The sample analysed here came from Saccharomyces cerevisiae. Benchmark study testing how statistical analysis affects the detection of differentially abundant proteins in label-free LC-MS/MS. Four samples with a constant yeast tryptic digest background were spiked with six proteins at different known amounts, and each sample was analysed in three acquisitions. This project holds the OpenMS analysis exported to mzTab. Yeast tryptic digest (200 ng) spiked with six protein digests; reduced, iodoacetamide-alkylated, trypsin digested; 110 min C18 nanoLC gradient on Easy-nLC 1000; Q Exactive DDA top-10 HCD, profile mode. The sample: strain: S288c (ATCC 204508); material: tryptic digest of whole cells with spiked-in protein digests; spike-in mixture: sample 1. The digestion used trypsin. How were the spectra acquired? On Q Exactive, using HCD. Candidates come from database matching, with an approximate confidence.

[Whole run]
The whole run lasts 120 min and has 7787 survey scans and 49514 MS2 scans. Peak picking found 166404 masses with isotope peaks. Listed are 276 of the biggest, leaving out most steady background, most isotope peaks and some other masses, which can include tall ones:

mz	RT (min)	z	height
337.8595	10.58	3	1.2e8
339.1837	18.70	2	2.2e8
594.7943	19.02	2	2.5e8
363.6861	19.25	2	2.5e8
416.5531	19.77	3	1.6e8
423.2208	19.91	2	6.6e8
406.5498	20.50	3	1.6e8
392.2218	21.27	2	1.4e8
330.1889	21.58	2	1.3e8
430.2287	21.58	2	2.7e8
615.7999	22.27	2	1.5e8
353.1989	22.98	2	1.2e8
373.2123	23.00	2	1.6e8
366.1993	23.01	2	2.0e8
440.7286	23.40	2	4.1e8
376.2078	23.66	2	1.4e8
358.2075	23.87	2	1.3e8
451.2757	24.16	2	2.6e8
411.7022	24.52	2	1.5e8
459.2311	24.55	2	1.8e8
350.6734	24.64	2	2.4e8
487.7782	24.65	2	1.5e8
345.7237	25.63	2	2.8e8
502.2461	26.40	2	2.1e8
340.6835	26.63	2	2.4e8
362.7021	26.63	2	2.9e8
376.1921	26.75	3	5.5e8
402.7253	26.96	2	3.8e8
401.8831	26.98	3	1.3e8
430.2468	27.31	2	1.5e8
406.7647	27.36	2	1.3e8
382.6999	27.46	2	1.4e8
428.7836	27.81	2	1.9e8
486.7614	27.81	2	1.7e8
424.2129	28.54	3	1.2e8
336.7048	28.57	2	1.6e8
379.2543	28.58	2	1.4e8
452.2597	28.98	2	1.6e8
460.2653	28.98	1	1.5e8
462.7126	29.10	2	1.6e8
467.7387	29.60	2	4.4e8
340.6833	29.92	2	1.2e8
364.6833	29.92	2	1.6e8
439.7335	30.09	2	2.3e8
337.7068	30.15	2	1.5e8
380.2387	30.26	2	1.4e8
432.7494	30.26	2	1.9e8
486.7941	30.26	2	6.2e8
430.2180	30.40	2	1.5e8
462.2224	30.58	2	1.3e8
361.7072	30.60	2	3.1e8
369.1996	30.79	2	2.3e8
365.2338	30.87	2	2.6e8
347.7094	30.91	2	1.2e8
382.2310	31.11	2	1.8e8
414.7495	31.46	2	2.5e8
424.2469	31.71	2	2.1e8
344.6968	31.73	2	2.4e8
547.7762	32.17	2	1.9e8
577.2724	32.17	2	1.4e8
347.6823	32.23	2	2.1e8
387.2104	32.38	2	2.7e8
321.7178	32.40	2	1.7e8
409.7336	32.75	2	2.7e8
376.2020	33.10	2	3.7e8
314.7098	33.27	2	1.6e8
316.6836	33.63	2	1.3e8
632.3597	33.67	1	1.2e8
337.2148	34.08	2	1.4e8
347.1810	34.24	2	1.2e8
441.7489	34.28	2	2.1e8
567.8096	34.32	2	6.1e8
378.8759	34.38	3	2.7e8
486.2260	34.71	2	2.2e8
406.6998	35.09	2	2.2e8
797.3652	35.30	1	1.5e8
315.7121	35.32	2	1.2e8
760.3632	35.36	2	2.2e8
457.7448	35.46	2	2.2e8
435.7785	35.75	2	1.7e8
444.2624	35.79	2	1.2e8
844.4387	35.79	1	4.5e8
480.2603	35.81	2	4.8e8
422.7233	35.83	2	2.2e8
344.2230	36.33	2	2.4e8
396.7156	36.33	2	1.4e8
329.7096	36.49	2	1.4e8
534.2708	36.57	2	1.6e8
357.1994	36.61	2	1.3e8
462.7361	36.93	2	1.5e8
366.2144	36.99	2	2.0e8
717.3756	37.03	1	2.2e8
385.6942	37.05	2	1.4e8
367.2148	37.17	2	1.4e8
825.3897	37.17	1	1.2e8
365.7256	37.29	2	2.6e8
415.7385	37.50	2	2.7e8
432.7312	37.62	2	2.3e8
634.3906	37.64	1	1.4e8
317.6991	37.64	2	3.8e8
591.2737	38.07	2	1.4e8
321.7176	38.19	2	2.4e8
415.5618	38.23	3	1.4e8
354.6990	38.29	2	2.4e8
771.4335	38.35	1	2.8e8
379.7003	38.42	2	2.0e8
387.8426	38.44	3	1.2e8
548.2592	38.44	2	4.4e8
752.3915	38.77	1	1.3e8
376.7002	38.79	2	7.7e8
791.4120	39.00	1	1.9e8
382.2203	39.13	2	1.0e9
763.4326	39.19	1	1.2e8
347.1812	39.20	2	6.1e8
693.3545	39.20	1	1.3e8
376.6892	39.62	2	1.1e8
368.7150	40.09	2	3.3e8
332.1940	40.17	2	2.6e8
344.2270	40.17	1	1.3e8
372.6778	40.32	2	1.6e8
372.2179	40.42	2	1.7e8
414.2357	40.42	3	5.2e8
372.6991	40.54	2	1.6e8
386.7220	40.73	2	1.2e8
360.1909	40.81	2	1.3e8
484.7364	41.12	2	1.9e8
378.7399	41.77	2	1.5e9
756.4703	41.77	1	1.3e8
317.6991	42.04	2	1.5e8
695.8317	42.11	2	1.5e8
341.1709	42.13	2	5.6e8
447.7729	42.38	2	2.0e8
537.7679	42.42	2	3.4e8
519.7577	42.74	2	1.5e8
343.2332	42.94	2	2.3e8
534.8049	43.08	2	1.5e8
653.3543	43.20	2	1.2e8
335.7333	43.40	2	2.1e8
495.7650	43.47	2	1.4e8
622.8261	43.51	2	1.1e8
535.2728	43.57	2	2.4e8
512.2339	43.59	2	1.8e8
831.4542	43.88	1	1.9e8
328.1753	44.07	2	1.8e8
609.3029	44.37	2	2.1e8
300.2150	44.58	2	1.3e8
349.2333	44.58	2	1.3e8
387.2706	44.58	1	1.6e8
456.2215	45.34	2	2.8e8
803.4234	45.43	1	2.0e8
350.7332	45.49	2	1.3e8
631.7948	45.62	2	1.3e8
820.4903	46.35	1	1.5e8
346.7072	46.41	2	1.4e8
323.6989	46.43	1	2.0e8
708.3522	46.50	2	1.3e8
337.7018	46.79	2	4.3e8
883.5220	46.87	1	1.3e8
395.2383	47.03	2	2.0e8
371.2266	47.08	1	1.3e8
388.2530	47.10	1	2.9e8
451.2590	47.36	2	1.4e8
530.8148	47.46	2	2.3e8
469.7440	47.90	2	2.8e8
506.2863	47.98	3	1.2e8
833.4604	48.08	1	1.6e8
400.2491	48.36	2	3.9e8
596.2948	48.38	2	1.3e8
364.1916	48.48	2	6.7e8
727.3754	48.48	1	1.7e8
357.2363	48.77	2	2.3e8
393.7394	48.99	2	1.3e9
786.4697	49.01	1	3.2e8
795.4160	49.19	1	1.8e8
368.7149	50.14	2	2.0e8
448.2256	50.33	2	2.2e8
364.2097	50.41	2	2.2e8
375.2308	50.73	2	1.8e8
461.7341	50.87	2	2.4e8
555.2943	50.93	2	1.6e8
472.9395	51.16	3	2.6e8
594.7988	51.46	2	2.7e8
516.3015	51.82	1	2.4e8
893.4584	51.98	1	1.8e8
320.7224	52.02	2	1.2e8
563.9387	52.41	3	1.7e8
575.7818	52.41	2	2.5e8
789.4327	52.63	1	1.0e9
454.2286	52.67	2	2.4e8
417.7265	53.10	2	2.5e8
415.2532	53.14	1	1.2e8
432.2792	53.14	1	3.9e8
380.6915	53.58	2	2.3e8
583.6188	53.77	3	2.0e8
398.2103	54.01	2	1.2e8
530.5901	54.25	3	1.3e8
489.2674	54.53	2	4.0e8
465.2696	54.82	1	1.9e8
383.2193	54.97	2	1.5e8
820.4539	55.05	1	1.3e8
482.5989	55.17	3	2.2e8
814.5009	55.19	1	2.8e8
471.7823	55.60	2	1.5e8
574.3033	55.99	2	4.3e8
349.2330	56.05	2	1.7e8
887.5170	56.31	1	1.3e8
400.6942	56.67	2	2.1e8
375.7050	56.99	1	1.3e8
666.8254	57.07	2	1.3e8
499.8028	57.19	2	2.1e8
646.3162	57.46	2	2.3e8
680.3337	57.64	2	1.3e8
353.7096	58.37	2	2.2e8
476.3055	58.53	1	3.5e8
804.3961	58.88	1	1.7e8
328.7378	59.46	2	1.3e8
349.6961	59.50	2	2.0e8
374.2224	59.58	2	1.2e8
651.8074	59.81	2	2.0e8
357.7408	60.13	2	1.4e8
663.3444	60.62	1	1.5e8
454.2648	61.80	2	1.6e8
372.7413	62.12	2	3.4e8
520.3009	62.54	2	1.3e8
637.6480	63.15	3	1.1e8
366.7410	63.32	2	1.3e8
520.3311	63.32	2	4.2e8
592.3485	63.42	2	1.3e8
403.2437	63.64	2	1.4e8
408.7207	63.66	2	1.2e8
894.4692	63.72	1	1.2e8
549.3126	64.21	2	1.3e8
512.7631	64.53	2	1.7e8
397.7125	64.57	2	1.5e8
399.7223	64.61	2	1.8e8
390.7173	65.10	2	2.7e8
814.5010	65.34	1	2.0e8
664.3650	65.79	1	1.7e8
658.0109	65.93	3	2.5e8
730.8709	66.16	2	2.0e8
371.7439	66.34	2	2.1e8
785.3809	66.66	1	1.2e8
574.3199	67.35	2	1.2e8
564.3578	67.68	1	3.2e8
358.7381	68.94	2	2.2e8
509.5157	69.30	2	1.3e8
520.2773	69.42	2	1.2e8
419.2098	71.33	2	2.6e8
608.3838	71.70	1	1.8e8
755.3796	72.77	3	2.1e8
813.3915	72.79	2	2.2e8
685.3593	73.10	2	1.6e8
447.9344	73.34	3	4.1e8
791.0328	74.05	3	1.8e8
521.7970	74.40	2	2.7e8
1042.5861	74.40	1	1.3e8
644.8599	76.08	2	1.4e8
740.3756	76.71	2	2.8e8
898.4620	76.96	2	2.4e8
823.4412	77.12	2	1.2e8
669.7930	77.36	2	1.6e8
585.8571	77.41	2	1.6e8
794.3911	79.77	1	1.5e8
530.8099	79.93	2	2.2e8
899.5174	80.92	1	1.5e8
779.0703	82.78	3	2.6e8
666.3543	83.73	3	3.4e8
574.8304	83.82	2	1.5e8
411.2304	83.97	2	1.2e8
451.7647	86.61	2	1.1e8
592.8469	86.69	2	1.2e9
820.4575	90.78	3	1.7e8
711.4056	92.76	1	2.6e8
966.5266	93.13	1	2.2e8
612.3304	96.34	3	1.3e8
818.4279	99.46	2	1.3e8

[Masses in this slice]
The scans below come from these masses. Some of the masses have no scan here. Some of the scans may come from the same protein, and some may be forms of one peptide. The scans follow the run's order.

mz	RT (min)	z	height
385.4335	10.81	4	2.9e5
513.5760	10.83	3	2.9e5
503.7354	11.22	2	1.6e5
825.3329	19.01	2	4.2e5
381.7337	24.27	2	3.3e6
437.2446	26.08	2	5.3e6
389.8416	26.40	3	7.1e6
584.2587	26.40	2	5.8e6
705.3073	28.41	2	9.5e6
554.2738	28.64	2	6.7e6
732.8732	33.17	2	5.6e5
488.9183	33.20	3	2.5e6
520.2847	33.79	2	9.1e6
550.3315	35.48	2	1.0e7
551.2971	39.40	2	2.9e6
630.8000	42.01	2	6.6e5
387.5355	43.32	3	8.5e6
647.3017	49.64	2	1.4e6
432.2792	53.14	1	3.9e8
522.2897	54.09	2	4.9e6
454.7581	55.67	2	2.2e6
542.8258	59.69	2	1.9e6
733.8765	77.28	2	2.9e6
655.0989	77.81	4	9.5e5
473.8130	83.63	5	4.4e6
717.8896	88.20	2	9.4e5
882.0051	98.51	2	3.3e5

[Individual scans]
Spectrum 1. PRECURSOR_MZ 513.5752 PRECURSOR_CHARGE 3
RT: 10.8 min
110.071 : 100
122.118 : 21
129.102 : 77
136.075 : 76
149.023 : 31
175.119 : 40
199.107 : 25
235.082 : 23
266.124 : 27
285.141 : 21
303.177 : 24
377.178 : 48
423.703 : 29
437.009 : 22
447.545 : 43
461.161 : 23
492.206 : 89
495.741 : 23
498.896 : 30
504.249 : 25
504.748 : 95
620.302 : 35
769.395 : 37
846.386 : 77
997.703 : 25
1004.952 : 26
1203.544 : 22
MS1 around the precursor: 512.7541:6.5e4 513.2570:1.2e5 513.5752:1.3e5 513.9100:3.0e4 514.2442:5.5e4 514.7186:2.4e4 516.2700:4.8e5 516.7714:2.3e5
Possible peptides:
  TPHQTQPEKDSDR - high, 99%
What each peak is: y1 (175.12), y3 (377.18), y4 (492.21), y5 (620.30), y7 (846.39), y7^2 (423.70), y10 (1203.54), y11^3 (447.55), b2 (199.11), int HQ (266.12), H immonium (110.07)

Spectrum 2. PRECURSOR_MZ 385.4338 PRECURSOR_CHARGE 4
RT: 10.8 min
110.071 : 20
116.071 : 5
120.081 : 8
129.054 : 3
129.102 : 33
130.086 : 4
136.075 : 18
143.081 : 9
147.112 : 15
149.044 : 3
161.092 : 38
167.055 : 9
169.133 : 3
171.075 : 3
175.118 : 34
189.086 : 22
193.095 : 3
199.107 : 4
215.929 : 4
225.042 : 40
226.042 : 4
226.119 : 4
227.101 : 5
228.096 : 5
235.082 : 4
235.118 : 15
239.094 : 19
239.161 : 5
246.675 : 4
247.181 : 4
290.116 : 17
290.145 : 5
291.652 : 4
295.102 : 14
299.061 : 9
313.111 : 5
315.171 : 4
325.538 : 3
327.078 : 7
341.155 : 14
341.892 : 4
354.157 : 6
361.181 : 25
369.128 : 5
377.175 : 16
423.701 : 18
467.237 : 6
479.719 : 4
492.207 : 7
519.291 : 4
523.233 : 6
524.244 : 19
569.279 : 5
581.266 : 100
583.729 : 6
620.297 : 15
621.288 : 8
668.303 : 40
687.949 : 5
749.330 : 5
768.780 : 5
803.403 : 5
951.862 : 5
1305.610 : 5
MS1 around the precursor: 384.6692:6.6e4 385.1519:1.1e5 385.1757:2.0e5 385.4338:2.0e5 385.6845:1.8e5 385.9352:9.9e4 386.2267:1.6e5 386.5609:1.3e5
The same neutral mass as scan 1, at another charge and at about the same time. Shared peaks include that scan's b2, y1, y3, y4, y5 and y7^2.
Possible peptides:
  TPHQTQPEKDSDR - high, 99%
What each peak is: y1 (175.12), y2 (290.15), y3 (377.18), y4 (492.21), y5 (620.30), y6 (749.33), y7^2 (423.70), b2 (199.11), H immonium (110.07)

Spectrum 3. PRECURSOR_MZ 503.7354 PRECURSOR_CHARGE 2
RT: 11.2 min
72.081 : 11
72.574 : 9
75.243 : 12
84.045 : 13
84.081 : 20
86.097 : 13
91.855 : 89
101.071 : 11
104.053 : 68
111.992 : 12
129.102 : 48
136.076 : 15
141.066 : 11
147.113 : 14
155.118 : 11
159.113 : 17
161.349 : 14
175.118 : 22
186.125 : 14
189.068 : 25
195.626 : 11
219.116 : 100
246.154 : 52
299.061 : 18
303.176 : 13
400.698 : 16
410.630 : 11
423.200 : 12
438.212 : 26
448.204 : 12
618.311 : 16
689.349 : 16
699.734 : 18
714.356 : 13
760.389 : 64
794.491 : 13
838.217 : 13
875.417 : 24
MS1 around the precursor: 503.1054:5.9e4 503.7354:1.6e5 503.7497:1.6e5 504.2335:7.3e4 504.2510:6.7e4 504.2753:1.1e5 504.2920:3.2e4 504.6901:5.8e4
Possible peptides:
  MGEADKEAR - high, 99%
What each peak is: y1 (175.12), y2 (246.15), y5 (618.31), y6 (689.35), y8 (875.42), y8^2 (438.21), b2 (189.07), y7-H2O^2 (400.70), E-H2O immonium (84.05), K-NH3 immonium (84.08), M immonium (104.05)

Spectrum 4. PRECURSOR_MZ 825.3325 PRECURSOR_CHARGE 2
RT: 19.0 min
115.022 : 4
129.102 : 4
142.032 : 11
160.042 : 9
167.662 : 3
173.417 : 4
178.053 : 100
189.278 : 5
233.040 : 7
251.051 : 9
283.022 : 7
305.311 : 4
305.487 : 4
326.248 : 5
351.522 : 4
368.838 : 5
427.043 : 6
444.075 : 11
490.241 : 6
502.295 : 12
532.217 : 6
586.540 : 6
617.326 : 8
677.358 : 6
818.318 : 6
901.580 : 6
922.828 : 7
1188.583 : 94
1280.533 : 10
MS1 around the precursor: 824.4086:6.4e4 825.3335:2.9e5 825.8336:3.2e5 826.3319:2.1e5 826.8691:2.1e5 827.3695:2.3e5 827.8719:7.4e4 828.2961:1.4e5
Possible peptides: not identified

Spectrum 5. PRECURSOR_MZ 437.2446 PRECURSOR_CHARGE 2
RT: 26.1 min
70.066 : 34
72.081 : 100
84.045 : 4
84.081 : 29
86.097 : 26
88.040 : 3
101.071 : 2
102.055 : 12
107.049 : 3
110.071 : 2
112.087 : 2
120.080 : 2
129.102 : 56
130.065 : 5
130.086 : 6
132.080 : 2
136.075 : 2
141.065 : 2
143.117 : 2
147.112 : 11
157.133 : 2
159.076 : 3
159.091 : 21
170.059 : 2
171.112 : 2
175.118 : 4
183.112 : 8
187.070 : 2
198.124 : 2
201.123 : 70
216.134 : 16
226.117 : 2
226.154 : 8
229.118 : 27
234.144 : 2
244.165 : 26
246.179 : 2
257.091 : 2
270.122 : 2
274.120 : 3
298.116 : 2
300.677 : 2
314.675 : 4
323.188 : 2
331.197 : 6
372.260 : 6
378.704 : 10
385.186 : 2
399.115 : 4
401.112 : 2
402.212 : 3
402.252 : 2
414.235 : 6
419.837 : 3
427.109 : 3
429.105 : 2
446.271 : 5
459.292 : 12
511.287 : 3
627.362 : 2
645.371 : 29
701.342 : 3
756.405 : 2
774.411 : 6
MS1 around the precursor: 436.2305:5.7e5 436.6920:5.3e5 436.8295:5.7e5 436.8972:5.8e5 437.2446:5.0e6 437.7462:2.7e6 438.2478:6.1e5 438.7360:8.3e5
Possible peptides:
  VEWSKPK - high, 99%
What each peak is: y1 (147.11), y2 (244.17), y3 (372.26), y4 (459.29), y5 (645.37), y5^2 (323.19), y6 (774.41), b2 (229.12), y1-H2O (129.10), y1-NH3 (130.09), y2-H2O (226.15), y5-H2O (627.36), y5-NH3^2 (314.68), y6-H2O (756.41), y6-H2O^2 (378.70), a2 (201.12), int SK-H2O (198.12), int SK (216.13), int WS (274.12), int WSK (402.21), P immonium (70.07), V immonium (72.08), E-H2O immonium (84.05), K-NH3 immonium (84.08), E immonium (102.06), W immonium (159.09)

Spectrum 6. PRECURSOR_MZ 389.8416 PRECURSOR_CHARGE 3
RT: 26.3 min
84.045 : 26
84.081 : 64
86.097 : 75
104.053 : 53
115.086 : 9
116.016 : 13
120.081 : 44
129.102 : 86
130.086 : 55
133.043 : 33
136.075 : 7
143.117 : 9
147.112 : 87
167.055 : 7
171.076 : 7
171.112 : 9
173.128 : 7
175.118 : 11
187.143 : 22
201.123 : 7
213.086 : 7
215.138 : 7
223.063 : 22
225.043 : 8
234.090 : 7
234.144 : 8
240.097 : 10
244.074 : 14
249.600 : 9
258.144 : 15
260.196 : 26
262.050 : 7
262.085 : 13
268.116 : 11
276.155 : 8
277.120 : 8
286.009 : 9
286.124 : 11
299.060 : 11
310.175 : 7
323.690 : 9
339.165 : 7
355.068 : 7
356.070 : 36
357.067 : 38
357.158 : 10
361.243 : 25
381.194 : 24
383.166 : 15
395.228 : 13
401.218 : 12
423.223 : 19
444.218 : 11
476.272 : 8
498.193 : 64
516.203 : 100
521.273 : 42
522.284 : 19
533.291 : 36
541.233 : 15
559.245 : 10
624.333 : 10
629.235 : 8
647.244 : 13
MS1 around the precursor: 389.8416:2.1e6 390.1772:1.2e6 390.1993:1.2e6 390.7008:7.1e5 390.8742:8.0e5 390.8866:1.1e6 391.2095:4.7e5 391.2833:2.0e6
Possible peptides:
  ERDDMC(+57.02)TLK - high, 99%
What each peak is: y1 (147.11), y2 (260.20), y3 (361.24), y4 (521.27), b4 (516.20), b5 (647.24), y1-H2O (129.10), y1-NH3 (130.09), b3-H2O (383.17), b4-H2O (498.19), b4-H2O^2 (249.60), b5-H2O (629.24), int TL-CO (187.14), int TL (215.14), int C(+57.02)T-CO (234.09), int C(+57.02)T-H2O (244.07), int C(+57.02)T (262.09), E-H2O immonium (84.05), K-NH3 immonium (84.08), L/I immonium (86.10), M immonium (104.05), C(cam) immonium (133.04)

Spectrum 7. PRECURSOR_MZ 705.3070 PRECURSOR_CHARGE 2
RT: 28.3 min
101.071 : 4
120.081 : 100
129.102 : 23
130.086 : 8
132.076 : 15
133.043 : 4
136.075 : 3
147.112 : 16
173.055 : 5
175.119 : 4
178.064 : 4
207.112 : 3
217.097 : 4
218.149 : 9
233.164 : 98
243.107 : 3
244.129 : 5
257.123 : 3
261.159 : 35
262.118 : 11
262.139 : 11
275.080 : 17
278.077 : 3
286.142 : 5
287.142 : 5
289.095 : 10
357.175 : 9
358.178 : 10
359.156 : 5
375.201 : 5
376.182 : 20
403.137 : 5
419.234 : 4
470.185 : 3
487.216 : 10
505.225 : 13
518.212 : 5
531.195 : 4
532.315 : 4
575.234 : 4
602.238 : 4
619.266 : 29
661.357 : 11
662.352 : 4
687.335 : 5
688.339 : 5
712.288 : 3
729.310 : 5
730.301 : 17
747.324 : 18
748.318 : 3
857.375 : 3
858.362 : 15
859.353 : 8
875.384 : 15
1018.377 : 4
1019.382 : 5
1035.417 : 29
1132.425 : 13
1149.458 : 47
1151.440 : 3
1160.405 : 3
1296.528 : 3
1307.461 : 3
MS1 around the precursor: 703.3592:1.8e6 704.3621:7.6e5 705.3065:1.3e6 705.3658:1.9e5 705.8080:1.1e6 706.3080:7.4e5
Possible peptides:
  IFNC(+57.02)QQNENDK - high, 99%
What each peak is: y1 (147.11), y2 (262.14), y3 (376.18), y4 (505.23), y5 (619.27), y6 (747.32), y7 (875.38), y8 (1035.42), y8^2 (518.21), y9 (1149.46), y9^2 (575.23), y10 (1296.53), b2 (261.16), b3 (375.20), y1-H2O (129.10), y1-NH3 (130.09), y2-H2O (244.13), y3-NH3 (359.16), y4-H2O (487.22), y5-NH3 (602.24), y6-H2O (729.31), y6-NH3 (730.30), y7-H2O (857.38), y7-NH3 (858.36), y8-NH3 (1018.38), y9-NH3 (1132.43), b3-NH3 (358.18), a2 (233.16), int QN (243.11), int QQ (257.12), int FN (262.12), int NC(+57.02) (275.08), int C(+57.02)Q (289.10), int NC(+57.02)Q (403.14), int NC(+57.02)QQ (531.20), Q immonium (101.07), F immonium (120.08), C(cam) immonium (133.04), y8-NH3 iso1 (1019.38)

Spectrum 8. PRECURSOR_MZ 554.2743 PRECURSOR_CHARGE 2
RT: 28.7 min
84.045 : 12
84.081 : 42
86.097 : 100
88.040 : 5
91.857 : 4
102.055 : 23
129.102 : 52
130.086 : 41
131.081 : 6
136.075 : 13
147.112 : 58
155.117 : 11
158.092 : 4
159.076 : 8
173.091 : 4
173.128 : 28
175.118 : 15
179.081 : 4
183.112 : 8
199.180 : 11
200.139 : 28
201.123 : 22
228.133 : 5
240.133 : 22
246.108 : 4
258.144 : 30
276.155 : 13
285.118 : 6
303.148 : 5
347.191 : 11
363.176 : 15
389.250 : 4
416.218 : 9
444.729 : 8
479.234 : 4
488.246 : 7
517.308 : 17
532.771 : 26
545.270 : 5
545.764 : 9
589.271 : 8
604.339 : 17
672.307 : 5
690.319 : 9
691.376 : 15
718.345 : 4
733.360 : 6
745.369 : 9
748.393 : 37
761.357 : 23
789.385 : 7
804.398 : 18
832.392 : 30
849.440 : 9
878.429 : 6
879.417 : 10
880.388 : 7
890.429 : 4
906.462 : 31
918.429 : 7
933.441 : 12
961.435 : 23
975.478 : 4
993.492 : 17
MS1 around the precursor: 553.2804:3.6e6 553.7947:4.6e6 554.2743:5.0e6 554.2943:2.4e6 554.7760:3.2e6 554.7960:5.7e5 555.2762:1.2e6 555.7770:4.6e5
Possible peptides:
  (+43.01)-YRPETAAEK - medium, 80%
What each peak is: y1 (147.11), y2 (276.16), y3 (347.19), y7 (745.37), b2 (363.18), b4 (589.27), b5 (690.32), b6 (761.36), b7 (832.39), b8 (961.44), y1-H2O (129.10), y1-NH3 (130.09), y2-H2O (258.14), b5-H2O (672.31), a1 (179.08), a6 (733.36), a7 (804.40), a8 (933.44), precursor-H2O^2 (545.27), precursor-NH3^2 (545.76), E-H2O immonium (84.05), K-NH3 immonium (84.08), E immonium (102.06), Y immonium (136.08)

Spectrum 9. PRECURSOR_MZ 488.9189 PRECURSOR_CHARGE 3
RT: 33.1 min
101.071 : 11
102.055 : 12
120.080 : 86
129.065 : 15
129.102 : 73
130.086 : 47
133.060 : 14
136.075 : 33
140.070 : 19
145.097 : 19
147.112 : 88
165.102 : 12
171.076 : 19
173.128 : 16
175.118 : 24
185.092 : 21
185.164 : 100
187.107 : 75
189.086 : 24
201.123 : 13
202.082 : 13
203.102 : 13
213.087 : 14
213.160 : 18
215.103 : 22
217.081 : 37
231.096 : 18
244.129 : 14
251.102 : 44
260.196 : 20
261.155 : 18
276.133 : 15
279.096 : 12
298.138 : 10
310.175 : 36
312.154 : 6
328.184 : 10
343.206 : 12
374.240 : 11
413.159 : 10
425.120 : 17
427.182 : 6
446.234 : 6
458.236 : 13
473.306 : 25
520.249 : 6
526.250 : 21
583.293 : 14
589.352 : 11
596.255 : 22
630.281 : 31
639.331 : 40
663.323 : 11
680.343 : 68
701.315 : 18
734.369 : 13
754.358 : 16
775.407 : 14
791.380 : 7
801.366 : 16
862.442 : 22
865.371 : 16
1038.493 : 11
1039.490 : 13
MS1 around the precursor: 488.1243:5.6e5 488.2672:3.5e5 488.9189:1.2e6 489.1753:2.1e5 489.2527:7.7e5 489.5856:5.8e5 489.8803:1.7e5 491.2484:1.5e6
Possible peptides:
  LVDVTEQPHANNK - high, 99%
What each peak is: y1 (147.11), y2 (261.16), y4 (446.23), y5 (583.29), y6 (680.34), y9 (1038.49), b2 (213.16), b3 (328.18), y1-H2O (129.10), y1-NH3 (130.09), y2-NH3 (244.13), y6-NH3 (663.32), y7-NH3 (791.38), b3-H2O (310.18), b6-H2O (639.33), a2 (185.16), Q immonium (101.07), E immonium (102.06), y9 iso1 (1039.49)

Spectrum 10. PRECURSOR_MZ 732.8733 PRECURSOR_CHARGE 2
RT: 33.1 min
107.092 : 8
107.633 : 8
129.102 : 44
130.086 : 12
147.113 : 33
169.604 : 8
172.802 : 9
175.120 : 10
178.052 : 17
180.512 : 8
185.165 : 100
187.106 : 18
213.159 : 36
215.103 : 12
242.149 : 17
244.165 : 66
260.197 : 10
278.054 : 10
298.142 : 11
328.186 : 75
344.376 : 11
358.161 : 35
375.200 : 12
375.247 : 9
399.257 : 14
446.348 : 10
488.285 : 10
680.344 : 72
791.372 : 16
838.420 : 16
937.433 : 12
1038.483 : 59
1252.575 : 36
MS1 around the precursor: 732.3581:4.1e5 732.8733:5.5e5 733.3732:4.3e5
The same neutral mass as scan 9, at another charge and at about the same time. The peaks in common include scan 9's b2, b3, y1, y6 and y9.
Possible peptides:
  LVDVTEQPHANNK - high, 99%
What each peak is: y1 (147.11), y3 (375.20), y6 (680.34), y8 (937.43), y9 (1038.48), y11 (1252.58), b2 (213.16), b3 (328.19), y1-H2O (129.10), y1-NH3 (130.09), y7-NH3 (791.37), a2 (185.17), int VD-CO (187.11), int VD (215.10)

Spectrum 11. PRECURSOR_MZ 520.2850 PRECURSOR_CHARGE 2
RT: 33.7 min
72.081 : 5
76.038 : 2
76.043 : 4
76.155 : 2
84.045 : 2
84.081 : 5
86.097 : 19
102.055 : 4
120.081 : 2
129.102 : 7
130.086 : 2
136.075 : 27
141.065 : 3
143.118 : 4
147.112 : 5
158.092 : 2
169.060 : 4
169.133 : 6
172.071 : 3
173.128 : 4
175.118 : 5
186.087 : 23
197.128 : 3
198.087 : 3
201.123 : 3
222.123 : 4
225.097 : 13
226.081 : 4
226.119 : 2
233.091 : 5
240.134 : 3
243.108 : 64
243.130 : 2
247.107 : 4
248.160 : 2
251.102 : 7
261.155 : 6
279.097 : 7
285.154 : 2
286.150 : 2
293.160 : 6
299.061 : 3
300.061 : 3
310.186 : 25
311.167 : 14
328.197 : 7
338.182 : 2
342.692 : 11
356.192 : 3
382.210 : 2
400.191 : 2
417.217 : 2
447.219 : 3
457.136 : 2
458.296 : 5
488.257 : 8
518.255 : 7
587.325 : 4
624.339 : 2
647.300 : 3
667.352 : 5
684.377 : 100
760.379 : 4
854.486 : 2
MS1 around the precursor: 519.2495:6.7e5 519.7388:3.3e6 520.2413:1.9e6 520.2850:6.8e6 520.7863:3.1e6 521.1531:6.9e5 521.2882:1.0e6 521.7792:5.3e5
Possible peptides:
  ANGIPVANQR - high, 99%
What each peak is: y1 (175.12), y3 (417.22), y4 (488.26), y5 (587.33), y6 (684.38), y6^2 (342.69), y8 (854.49), b2 (186.09), b3 (243.11), b4 (356.19), y2-NH3 (286.15), y3-NH3 (400.19), y6-NH3 (667.35), b2-NH3 (169.06), b3-H2O (225.10), b3-NH3 (226.08), b4-H2O (338.18), a2 (158.09), a4 (328.20), int PV-CO (169.13), int NG (172.07), int PV (197.13), int NGI (285.15), int NGIP (382.21), V immonium (72.08), Q-NH3 immonium (84.05), L/I immonium (86.10)
Probably mixed in: YDLEAGENK, 2+, precursor 519.74. Ions: y1 (147.11), y2 (261.16), b2 (279.10), y4 (447.22), y5 (518.26), y6 (647.30), y7 (760.38)

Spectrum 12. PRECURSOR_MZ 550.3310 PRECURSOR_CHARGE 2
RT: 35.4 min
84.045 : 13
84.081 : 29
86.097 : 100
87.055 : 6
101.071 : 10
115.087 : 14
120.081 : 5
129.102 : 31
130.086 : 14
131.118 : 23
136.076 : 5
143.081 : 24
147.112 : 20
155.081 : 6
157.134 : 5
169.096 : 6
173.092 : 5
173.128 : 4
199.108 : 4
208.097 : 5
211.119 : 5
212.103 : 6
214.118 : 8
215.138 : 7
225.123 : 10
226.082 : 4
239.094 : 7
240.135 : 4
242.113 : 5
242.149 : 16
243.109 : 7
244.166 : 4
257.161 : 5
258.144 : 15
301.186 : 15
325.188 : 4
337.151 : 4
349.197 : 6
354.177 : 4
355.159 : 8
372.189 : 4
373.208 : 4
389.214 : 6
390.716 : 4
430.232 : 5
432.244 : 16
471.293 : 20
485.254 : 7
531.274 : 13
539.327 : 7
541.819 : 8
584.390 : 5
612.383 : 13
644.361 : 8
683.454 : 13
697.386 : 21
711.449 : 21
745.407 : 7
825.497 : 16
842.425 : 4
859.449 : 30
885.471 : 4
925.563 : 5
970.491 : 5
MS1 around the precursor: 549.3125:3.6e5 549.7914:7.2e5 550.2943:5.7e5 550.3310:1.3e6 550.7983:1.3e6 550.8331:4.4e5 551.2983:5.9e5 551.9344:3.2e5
Possible peptides:
  ARLGTLVNQK - high, 99%
What each peak is: y1 (147.11), y3 (389.21), y5^2 (301.19), b6 (612.38), b7 (711.45), b8 (825.50), y1-H2O (129.10), y1-NH3 (130.09), y2-H2O (257.16), y2-NH3 (258.14), y3-NH3 (372.19), b2-NH3 (211.12), a6 (584.39), a7 (683.45), precursor-NH3^2 (541.82), Q-NH3 immonium (84.05), K-NH3 immonium (84.08), L/I immonium (86.10), N immonium (87.06), Q immonium (101.07)

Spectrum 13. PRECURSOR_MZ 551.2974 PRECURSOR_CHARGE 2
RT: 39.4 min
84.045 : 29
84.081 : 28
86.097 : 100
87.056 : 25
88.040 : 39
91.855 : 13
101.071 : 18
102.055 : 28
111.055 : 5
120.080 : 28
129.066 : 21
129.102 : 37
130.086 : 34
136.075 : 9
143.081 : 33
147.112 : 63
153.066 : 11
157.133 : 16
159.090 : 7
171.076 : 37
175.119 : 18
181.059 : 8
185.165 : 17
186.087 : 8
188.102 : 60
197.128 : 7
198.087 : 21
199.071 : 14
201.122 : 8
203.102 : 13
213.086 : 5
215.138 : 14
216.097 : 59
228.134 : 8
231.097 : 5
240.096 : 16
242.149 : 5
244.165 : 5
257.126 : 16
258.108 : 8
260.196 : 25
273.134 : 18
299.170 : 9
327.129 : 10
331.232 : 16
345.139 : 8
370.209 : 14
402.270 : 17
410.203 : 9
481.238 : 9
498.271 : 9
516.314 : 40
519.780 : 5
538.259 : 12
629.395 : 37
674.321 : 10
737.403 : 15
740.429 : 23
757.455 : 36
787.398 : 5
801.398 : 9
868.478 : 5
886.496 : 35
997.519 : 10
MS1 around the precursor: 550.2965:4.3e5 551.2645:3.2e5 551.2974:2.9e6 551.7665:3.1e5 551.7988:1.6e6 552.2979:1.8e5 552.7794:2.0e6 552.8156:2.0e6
Possible peptides:
  NTEQINAAIK - high, 99%
What each peak is: y1 (147.11), y2 (260.20), y3 (331.23), y4 (402.27), y5 (516.31), y6 (629.40), y7 (757.46), y8 (886.50), b2 (216.10), b3 (345.14), y1-H2O (129.10), y1-NH3 (130.09), y7-NH3 (740.43), y8-H2O (868.48), b2-H2O (198.09), b2-NH3 (199.07), b3-H2O (327.13), a1 (87.06), a2 (188.10), int AA (143.08), int NA (186.09), int TE-CO (203.10), int TE-H2O (213.09), int IN (228.13), int TE (231.10), int EQ-H2O (240.10), int QI (242.15), int NAA (257.13), int EQ (258.11), int INA (299.17), int INAA (370.21), E-H2O immonium (84.05), K-NH3 immonium (84.08), L/I immonium (86.10), Q immonium (101.07), E immonium (102.06)

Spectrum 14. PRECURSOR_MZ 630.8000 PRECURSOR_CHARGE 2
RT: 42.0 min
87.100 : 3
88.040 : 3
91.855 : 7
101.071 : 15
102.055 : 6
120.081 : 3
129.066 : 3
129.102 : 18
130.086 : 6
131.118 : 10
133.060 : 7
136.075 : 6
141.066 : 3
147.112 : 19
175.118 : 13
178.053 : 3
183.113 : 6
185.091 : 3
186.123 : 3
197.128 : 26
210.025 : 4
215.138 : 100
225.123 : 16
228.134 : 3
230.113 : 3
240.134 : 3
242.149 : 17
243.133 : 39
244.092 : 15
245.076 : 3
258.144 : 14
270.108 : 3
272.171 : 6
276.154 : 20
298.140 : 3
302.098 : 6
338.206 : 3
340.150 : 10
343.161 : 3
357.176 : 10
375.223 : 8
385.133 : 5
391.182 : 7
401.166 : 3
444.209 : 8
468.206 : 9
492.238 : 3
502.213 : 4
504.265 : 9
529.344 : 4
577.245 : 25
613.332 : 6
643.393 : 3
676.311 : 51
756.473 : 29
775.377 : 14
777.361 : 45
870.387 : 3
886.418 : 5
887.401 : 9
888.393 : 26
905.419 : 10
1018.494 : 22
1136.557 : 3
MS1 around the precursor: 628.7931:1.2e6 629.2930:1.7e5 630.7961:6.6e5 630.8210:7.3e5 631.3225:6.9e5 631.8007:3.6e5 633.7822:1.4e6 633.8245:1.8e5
Possible peptides:
  ELDQVVGEDEK - high, 99%
What each peak is: y1 (147.11), y2 (276.15), y3 (391.18), y5 (577.25), y6 (676.31), y7 (775.38), b2 (243.13), y1-H2O (129.10), y1-NH3 (130.09), y2-H2O (258.14), y4-H2O (502.21), y8-NH3 (886.42), b2-H2O (225.12), b3-H2O (340.15), b4-H2O (468.21), a1 (102.06), a2 (215.14), int QV (228.13), int DQ (244.09), int ED (245.08), int GED (302.10), int DQV (343.16), int LDQ (357.18), int VGED (401.17), D immonium (88.04), Q immonium (101.07)
Probably mixed in: EIIQTGDEVEK, 2+, precursor 630.82. Ions: y3 (375.22), y4 (504.27), y7 (777.36), y8 (905.42)

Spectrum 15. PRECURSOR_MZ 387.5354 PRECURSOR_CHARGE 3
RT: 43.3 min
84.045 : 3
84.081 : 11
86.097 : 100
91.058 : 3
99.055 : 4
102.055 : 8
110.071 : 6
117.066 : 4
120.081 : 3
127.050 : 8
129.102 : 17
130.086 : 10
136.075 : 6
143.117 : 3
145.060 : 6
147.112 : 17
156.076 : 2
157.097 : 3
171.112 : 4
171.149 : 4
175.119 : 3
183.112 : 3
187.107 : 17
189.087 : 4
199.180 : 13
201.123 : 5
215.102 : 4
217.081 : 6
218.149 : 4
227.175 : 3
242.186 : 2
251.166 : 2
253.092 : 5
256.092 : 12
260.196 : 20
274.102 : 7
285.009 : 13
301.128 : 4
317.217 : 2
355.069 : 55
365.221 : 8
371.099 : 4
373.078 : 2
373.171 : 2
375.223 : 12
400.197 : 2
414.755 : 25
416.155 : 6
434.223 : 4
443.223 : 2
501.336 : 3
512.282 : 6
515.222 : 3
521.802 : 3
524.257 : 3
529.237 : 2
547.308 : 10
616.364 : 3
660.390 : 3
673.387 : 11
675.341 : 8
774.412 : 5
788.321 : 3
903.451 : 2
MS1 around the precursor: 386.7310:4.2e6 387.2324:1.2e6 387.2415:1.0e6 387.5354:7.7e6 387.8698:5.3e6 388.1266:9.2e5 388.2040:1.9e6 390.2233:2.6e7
Possible peptides:
  EDKIWNDLK - high, 98%
What each peak is: y1 (147.11), y2 (260.20), y3 (375.22), y5 (675.34), b3 (373.17), y1-H2O (129.10), y1-NH3 (130.09), y2-H2O (242.19), a1 (102.06), a2 (217.08), int WND (416.16), int IWND (529.24), E-H2O immonium (84.05), K-NH3 immonium (84.08), L/I immonium (86.10)

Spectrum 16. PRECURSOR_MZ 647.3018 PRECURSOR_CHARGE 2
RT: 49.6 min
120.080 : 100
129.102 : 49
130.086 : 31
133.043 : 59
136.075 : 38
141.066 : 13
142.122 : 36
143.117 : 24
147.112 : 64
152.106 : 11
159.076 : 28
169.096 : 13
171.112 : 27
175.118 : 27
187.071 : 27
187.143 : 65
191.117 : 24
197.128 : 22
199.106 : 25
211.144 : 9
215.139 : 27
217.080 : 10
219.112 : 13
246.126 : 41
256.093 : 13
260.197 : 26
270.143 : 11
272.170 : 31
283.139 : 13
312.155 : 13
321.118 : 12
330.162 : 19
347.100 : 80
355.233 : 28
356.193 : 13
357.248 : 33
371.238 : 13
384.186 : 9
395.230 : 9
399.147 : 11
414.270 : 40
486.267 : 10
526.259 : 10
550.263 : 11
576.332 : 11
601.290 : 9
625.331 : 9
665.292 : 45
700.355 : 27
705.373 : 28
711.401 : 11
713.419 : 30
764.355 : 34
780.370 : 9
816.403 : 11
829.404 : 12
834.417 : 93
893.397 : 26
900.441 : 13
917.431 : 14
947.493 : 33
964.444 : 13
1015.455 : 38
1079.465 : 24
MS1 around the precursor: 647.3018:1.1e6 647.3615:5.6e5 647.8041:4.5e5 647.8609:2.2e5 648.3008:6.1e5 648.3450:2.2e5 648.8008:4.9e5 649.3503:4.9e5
Possible peptides:
  ADC(+57.02)IEESASALK - high, 99%
What each peak is: y1 (147.11), y2 (260.20), y6 (576.33), y7 (705.37), y8 (834.42), y9 (947.49), b2 (187.07), b3 (347.10), y1-H2O (129.10), y1-NH3 (130.09), y8-H2O (816.40), a2 (159.08), C(cam) immonium (133.04)

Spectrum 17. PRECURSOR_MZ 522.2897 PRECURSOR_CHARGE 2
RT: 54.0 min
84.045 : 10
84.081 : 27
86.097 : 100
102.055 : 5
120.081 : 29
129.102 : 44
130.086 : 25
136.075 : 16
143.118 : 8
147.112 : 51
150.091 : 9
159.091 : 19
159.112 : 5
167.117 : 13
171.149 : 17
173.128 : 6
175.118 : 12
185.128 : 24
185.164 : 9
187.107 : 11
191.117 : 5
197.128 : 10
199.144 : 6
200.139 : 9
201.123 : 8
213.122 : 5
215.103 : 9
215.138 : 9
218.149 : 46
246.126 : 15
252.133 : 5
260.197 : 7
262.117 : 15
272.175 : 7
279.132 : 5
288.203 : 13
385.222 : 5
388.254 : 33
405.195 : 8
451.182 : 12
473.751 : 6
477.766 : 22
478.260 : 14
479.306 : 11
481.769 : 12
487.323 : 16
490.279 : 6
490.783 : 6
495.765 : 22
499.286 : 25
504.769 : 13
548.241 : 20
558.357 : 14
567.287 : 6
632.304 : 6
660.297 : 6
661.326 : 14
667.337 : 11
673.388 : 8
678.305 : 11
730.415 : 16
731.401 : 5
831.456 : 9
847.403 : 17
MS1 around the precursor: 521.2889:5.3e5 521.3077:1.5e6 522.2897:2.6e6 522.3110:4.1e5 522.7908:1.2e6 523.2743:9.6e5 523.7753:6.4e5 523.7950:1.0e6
Possible peptides:
  QLASPESIAK - low, 50%
What each peak is: y1 (147.11), y2 (218.15), y7 (731.40), y1-H2O (129.10), y1-NH3 (130.09), y2-H2O (200.14), y2-NH3 (201.12), E-H2O immonium (84.05), K-NH3 immonium (84.08), L/I immonium (86.10), E immonium (102.06)

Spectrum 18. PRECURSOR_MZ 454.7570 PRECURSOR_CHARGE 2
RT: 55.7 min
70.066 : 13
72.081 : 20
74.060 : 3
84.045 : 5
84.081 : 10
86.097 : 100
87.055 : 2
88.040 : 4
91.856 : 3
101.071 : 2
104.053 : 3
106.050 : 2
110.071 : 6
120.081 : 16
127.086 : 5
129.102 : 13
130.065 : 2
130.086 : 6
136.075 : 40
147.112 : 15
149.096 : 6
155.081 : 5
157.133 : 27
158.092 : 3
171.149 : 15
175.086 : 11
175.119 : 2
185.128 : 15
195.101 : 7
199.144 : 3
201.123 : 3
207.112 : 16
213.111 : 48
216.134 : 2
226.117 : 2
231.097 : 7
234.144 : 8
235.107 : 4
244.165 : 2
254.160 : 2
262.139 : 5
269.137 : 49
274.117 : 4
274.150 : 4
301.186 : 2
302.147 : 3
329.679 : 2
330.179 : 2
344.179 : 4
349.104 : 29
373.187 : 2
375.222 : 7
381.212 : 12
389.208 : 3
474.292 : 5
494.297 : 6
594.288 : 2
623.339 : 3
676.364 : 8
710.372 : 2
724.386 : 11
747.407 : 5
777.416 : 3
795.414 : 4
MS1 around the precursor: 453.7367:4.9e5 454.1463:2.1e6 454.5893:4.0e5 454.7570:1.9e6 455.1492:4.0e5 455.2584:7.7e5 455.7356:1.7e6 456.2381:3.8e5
Possible peptides:
  LATEIFSK - low, 50%
  LATELFSK - low, 50%
These differ only by I and L, which have the same mass.
What each peak is (top candidate): y1 (147.11), y2 (234.14), y3 (381.21), y4 (494.30), y5 (623.34), y6 (724.39), b2 (185.13), y1-H2O (129.10), y1-NH3 (130.09), y2-H2O (216.13), y7-H2O (777.42), y7-H2O^2 (389.21), a2 (157.13), int TEI (344.18), T immonium (74.06), E-H2O immonium (84.05), K-NH3 immonium (84.08), L/I immonium (86.10), F immonium (120.08)

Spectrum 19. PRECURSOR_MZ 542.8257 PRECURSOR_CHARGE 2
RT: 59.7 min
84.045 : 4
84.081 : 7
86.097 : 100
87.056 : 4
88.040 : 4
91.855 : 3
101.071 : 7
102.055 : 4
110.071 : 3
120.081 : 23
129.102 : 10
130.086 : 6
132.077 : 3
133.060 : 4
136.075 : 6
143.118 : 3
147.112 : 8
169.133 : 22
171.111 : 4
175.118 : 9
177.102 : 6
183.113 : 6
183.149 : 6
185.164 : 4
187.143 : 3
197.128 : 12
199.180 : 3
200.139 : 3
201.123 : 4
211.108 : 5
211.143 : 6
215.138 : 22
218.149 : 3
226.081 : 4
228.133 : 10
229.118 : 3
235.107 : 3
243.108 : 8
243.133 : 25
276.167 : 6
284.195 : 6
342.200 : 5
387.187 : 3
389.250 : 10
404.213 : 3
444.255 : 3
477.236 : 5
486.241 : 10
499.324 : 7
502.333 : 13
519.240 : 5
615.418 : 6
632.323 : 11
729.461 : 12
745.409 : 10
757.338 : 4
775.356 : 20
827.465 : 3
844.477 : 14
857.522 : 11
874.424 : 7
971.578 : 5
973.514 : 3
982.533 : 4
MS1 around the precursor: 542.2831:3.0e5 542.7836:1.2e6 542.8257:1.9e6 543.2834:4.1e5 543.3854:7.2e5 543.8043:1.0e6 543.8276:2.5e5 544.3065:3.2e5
Possible peptides:
  INQNLLLTR - high, 99%
What each peak is: y1 (175.12), y2 (276.17), y3 (389.25), y4 (502.33), y5 (615.42), y6 (729.46), y7 (857.52), b2 (228.13), b2-NH3 (211.11), a2 (200.14), Q-NH3 immonium (84.05), L/I immonium (86.10), N immonium (87.06), Q immonium (101.07)

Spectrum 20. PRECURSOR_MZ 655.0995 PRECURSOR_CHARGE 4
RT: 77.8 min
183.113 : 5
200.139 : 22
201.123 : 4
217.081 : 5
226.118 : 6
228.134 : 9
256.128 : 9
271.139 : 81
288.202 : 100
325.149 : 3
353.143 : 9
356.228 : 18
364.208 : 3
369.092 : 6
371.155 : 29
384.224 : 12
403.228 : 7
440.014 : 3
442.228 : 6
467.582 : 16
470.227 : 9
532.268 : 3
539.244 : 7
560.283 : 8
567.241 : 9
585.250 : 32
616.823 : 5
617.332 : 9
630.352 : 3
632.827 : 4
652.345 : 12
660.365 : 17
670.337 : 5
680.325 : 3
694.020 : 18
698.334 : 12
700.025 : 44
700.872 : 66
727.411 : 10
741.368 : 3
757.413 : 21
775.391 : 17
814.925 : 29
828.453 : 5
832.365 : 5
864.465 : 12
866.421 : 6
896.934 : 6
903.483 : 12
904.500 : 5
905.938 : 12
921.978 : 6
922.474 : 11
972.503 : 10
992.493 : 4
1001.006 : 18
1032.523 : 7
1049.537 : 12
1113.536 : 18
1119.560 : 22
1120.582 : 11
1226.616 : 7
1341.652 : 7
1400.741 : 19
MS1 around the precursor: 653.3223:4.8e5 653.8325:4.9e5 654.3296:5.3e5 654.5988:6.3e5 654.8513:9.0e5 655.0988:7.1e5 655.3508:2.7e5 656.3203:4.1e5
Possible peptides: unknown

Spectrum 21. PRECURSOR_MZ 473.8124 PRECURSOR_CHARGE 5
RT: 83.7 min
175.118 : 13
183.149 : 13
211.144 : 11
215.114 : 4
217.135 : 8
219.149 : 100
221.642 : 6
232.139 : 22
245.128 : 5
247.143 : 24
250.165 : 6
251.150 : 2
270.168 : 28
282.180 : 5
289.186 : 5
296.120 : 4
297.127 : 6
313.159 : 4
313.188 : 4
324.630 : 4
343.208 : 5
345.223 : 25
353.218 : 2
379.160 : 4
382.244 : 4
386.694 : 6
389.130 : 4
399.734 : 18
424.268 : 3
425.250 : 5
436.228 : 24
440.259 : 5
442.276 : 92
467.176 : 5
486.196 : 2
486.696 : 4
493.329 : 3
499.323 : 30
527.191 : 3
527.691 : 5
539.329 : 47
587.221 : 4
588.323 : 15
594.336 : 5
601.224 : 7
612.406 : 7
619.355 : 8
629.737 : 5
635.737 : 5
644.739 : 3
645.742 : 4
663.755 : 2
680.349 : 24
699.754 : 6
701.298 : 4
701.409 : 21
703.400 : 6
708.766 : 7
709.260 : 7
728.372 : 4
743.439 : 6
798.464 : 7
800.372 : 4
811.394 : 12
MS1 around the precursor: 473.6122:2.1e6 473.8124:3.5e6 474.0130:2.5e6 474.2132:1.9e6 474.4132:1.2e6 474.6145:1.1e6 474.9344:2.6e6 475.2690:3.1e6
Possible peptides: not identified

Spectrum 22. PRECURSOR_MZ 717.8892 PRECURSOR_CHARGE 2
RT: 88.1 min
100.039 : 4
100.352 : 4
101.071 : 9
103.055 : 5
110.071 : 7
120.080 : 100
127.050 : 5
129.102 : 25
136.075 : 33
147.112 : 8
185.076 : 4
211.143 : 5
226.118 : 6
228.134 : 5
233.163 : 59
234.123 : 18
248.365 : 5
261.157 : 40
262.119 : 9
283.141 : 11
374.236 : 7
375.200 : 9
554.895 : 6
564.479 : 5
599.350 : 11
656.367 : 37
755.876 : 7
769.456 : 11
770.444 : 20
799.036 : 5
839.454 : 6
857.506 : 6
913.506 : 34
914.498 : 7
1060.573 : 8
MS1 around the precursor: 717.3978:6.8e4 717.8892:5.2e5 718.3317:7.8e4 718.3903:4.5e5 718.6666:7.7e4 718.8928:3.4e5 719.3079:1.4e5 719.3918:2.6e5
Possible peptides:
  FLNFGSIGPQLNK - high, 98%
What each peak is: y1 (147.11), y3 (374.24), y5 (599.35), y6 (656.37), y7 (769.46), y9 (913.51), y10 (1060.57), b2 (261.16), b3 (375.20), y1-H2O (129.10), y8-NH3 (839.45), a2 (233.16), int PQ (226.12), int LN (228.13), int NF-CO (234.12), int NF (262.12), int GPQ (283.14), Q immonium (101.07), F immonium (120.08)

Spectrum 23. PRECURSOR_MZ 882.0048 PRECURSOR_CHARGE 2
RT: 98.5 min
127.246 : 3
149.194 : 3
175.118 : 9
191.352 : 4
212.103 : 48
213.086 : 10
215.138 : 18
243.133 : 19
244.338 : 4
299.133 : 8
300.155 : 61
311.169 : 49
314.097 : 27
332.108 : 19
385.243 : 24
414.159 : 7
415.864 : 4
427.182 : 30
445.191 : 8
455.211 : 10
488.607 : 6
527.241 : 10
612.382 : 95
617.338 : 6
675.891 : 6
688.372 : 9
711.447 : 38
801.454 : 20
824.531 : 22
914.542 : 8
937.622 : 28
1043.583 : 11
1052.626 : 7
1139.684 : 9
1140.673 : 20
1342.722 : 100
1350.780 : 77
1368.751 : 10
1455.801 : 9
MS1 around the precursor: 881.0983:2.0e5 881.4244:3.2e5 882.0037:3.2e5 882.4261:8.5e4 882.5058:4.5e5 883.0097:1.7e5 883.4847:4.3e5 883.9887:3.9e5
Possible peptides:
  LEGLPNSDLIVPLVQR - high, 99%
What each peak is: y1 (175.12), y5 (612.38), y6 (711.45), y7 (824.53), y8 (937.62), y9 (1052.63), y10 (1139.68), y12 (1350.78), y12^2 (675.89), b2 (243.13), b3 (300.16), a2 (215.14), int PN (212.10), int PNS (299.13), int PNSD (414.16), int PNSDL (527.24)

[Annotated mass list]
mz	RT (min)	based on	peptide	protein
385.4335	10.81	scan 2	TPHQTQPEKDSDR	GYL1
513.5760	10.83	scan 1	TPHQTQPEKDSDR	GYL1
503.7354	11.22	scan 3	MGEADKEAR	SRP1
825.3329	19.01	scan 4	unassigned	-
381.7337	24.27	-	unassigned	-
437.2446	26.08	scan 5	VEWSKPK	TIF35
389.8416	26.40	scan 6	ERDDMC(+57.02)TLK	TIF35
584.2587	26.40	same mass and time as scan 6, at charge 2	ERDDMC(+57.02)TLK	TIF35
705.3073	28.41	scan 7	IFNC(+57.02)QQNENDK	SRP1
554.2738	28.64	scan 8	(+43.01)-YRPETAAEK (uncertain)	RPL8A (or a close relative), if the peptide is right
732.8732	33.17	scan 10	LVDVTEQPHANNK	RSM25
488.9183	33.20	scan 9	LVDVTEQPHANNK	RSM25
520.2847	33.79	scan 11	ANGIPVANQR	DSK2
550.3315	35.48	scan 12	ARLGTLVNQK	RPL8A (or a close relative)
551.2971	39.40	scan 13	NTEQINAAIK	CMP2
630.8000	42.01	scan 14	ELDQVVGEDEK	EFG1
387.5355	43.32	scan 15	EDKIWNDLK	VPS33
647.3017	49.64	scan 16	ADC(+57.02)IEESASALK	GYL1
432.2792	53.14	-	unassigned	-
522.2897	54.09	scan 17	QLASPESIAK (uncertain)	SAP155, if the peptide is right
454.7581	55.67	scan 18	LATEIFSK (I or L uncertain)	CMP2 (or a close relative)
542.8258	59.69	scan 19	INQNLLLTR	SAP155
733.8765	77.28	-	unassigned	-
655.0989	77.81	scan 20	unassigned	-
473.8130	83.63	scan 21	unassigned	-
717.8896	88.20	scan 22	FLNFGSIGPQLNK	VPS33
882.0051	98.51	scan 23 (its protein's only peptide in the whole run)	LEGLPNSDLIVPLVQR	RNH1 (rests on one peptide)

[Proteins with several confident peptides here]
- Scans 1, 2 and 16: 2 peptides of Probable GTPase-activating protein GYL1 (GYL1, Q04322). These scans cover residues 17-29 and 131-142 of its 720 residues.
- Scans 3 and 7: 2 peptides of Importin subunit alpha (SRP1, Q02821). These scans cover residues 458-466 and 486-496 of its 542 residues.
- Scans 5 and 6: 2 peptides of Eukaryotic translation initiation factor 3 subunit G (TIF35, Q04067). These scans cover residues 186-194 and 265-271 of its 274 residues.
- Scans 13 and 18: 2 peptides of Serine/threonine-protein phosphatase 2B catalytic subunit A2 (CMP2, P14747). These scans cover residues 8-17 and 121-128 of its 604 residues. 1 of the peptides could also come from a close relative.
- Scans 15 and 22: 2 peptides of Vacuolar protein sorting-associated protein 33 (VPS33, P20795). These scans cover residues 322-343 of its 691 residues.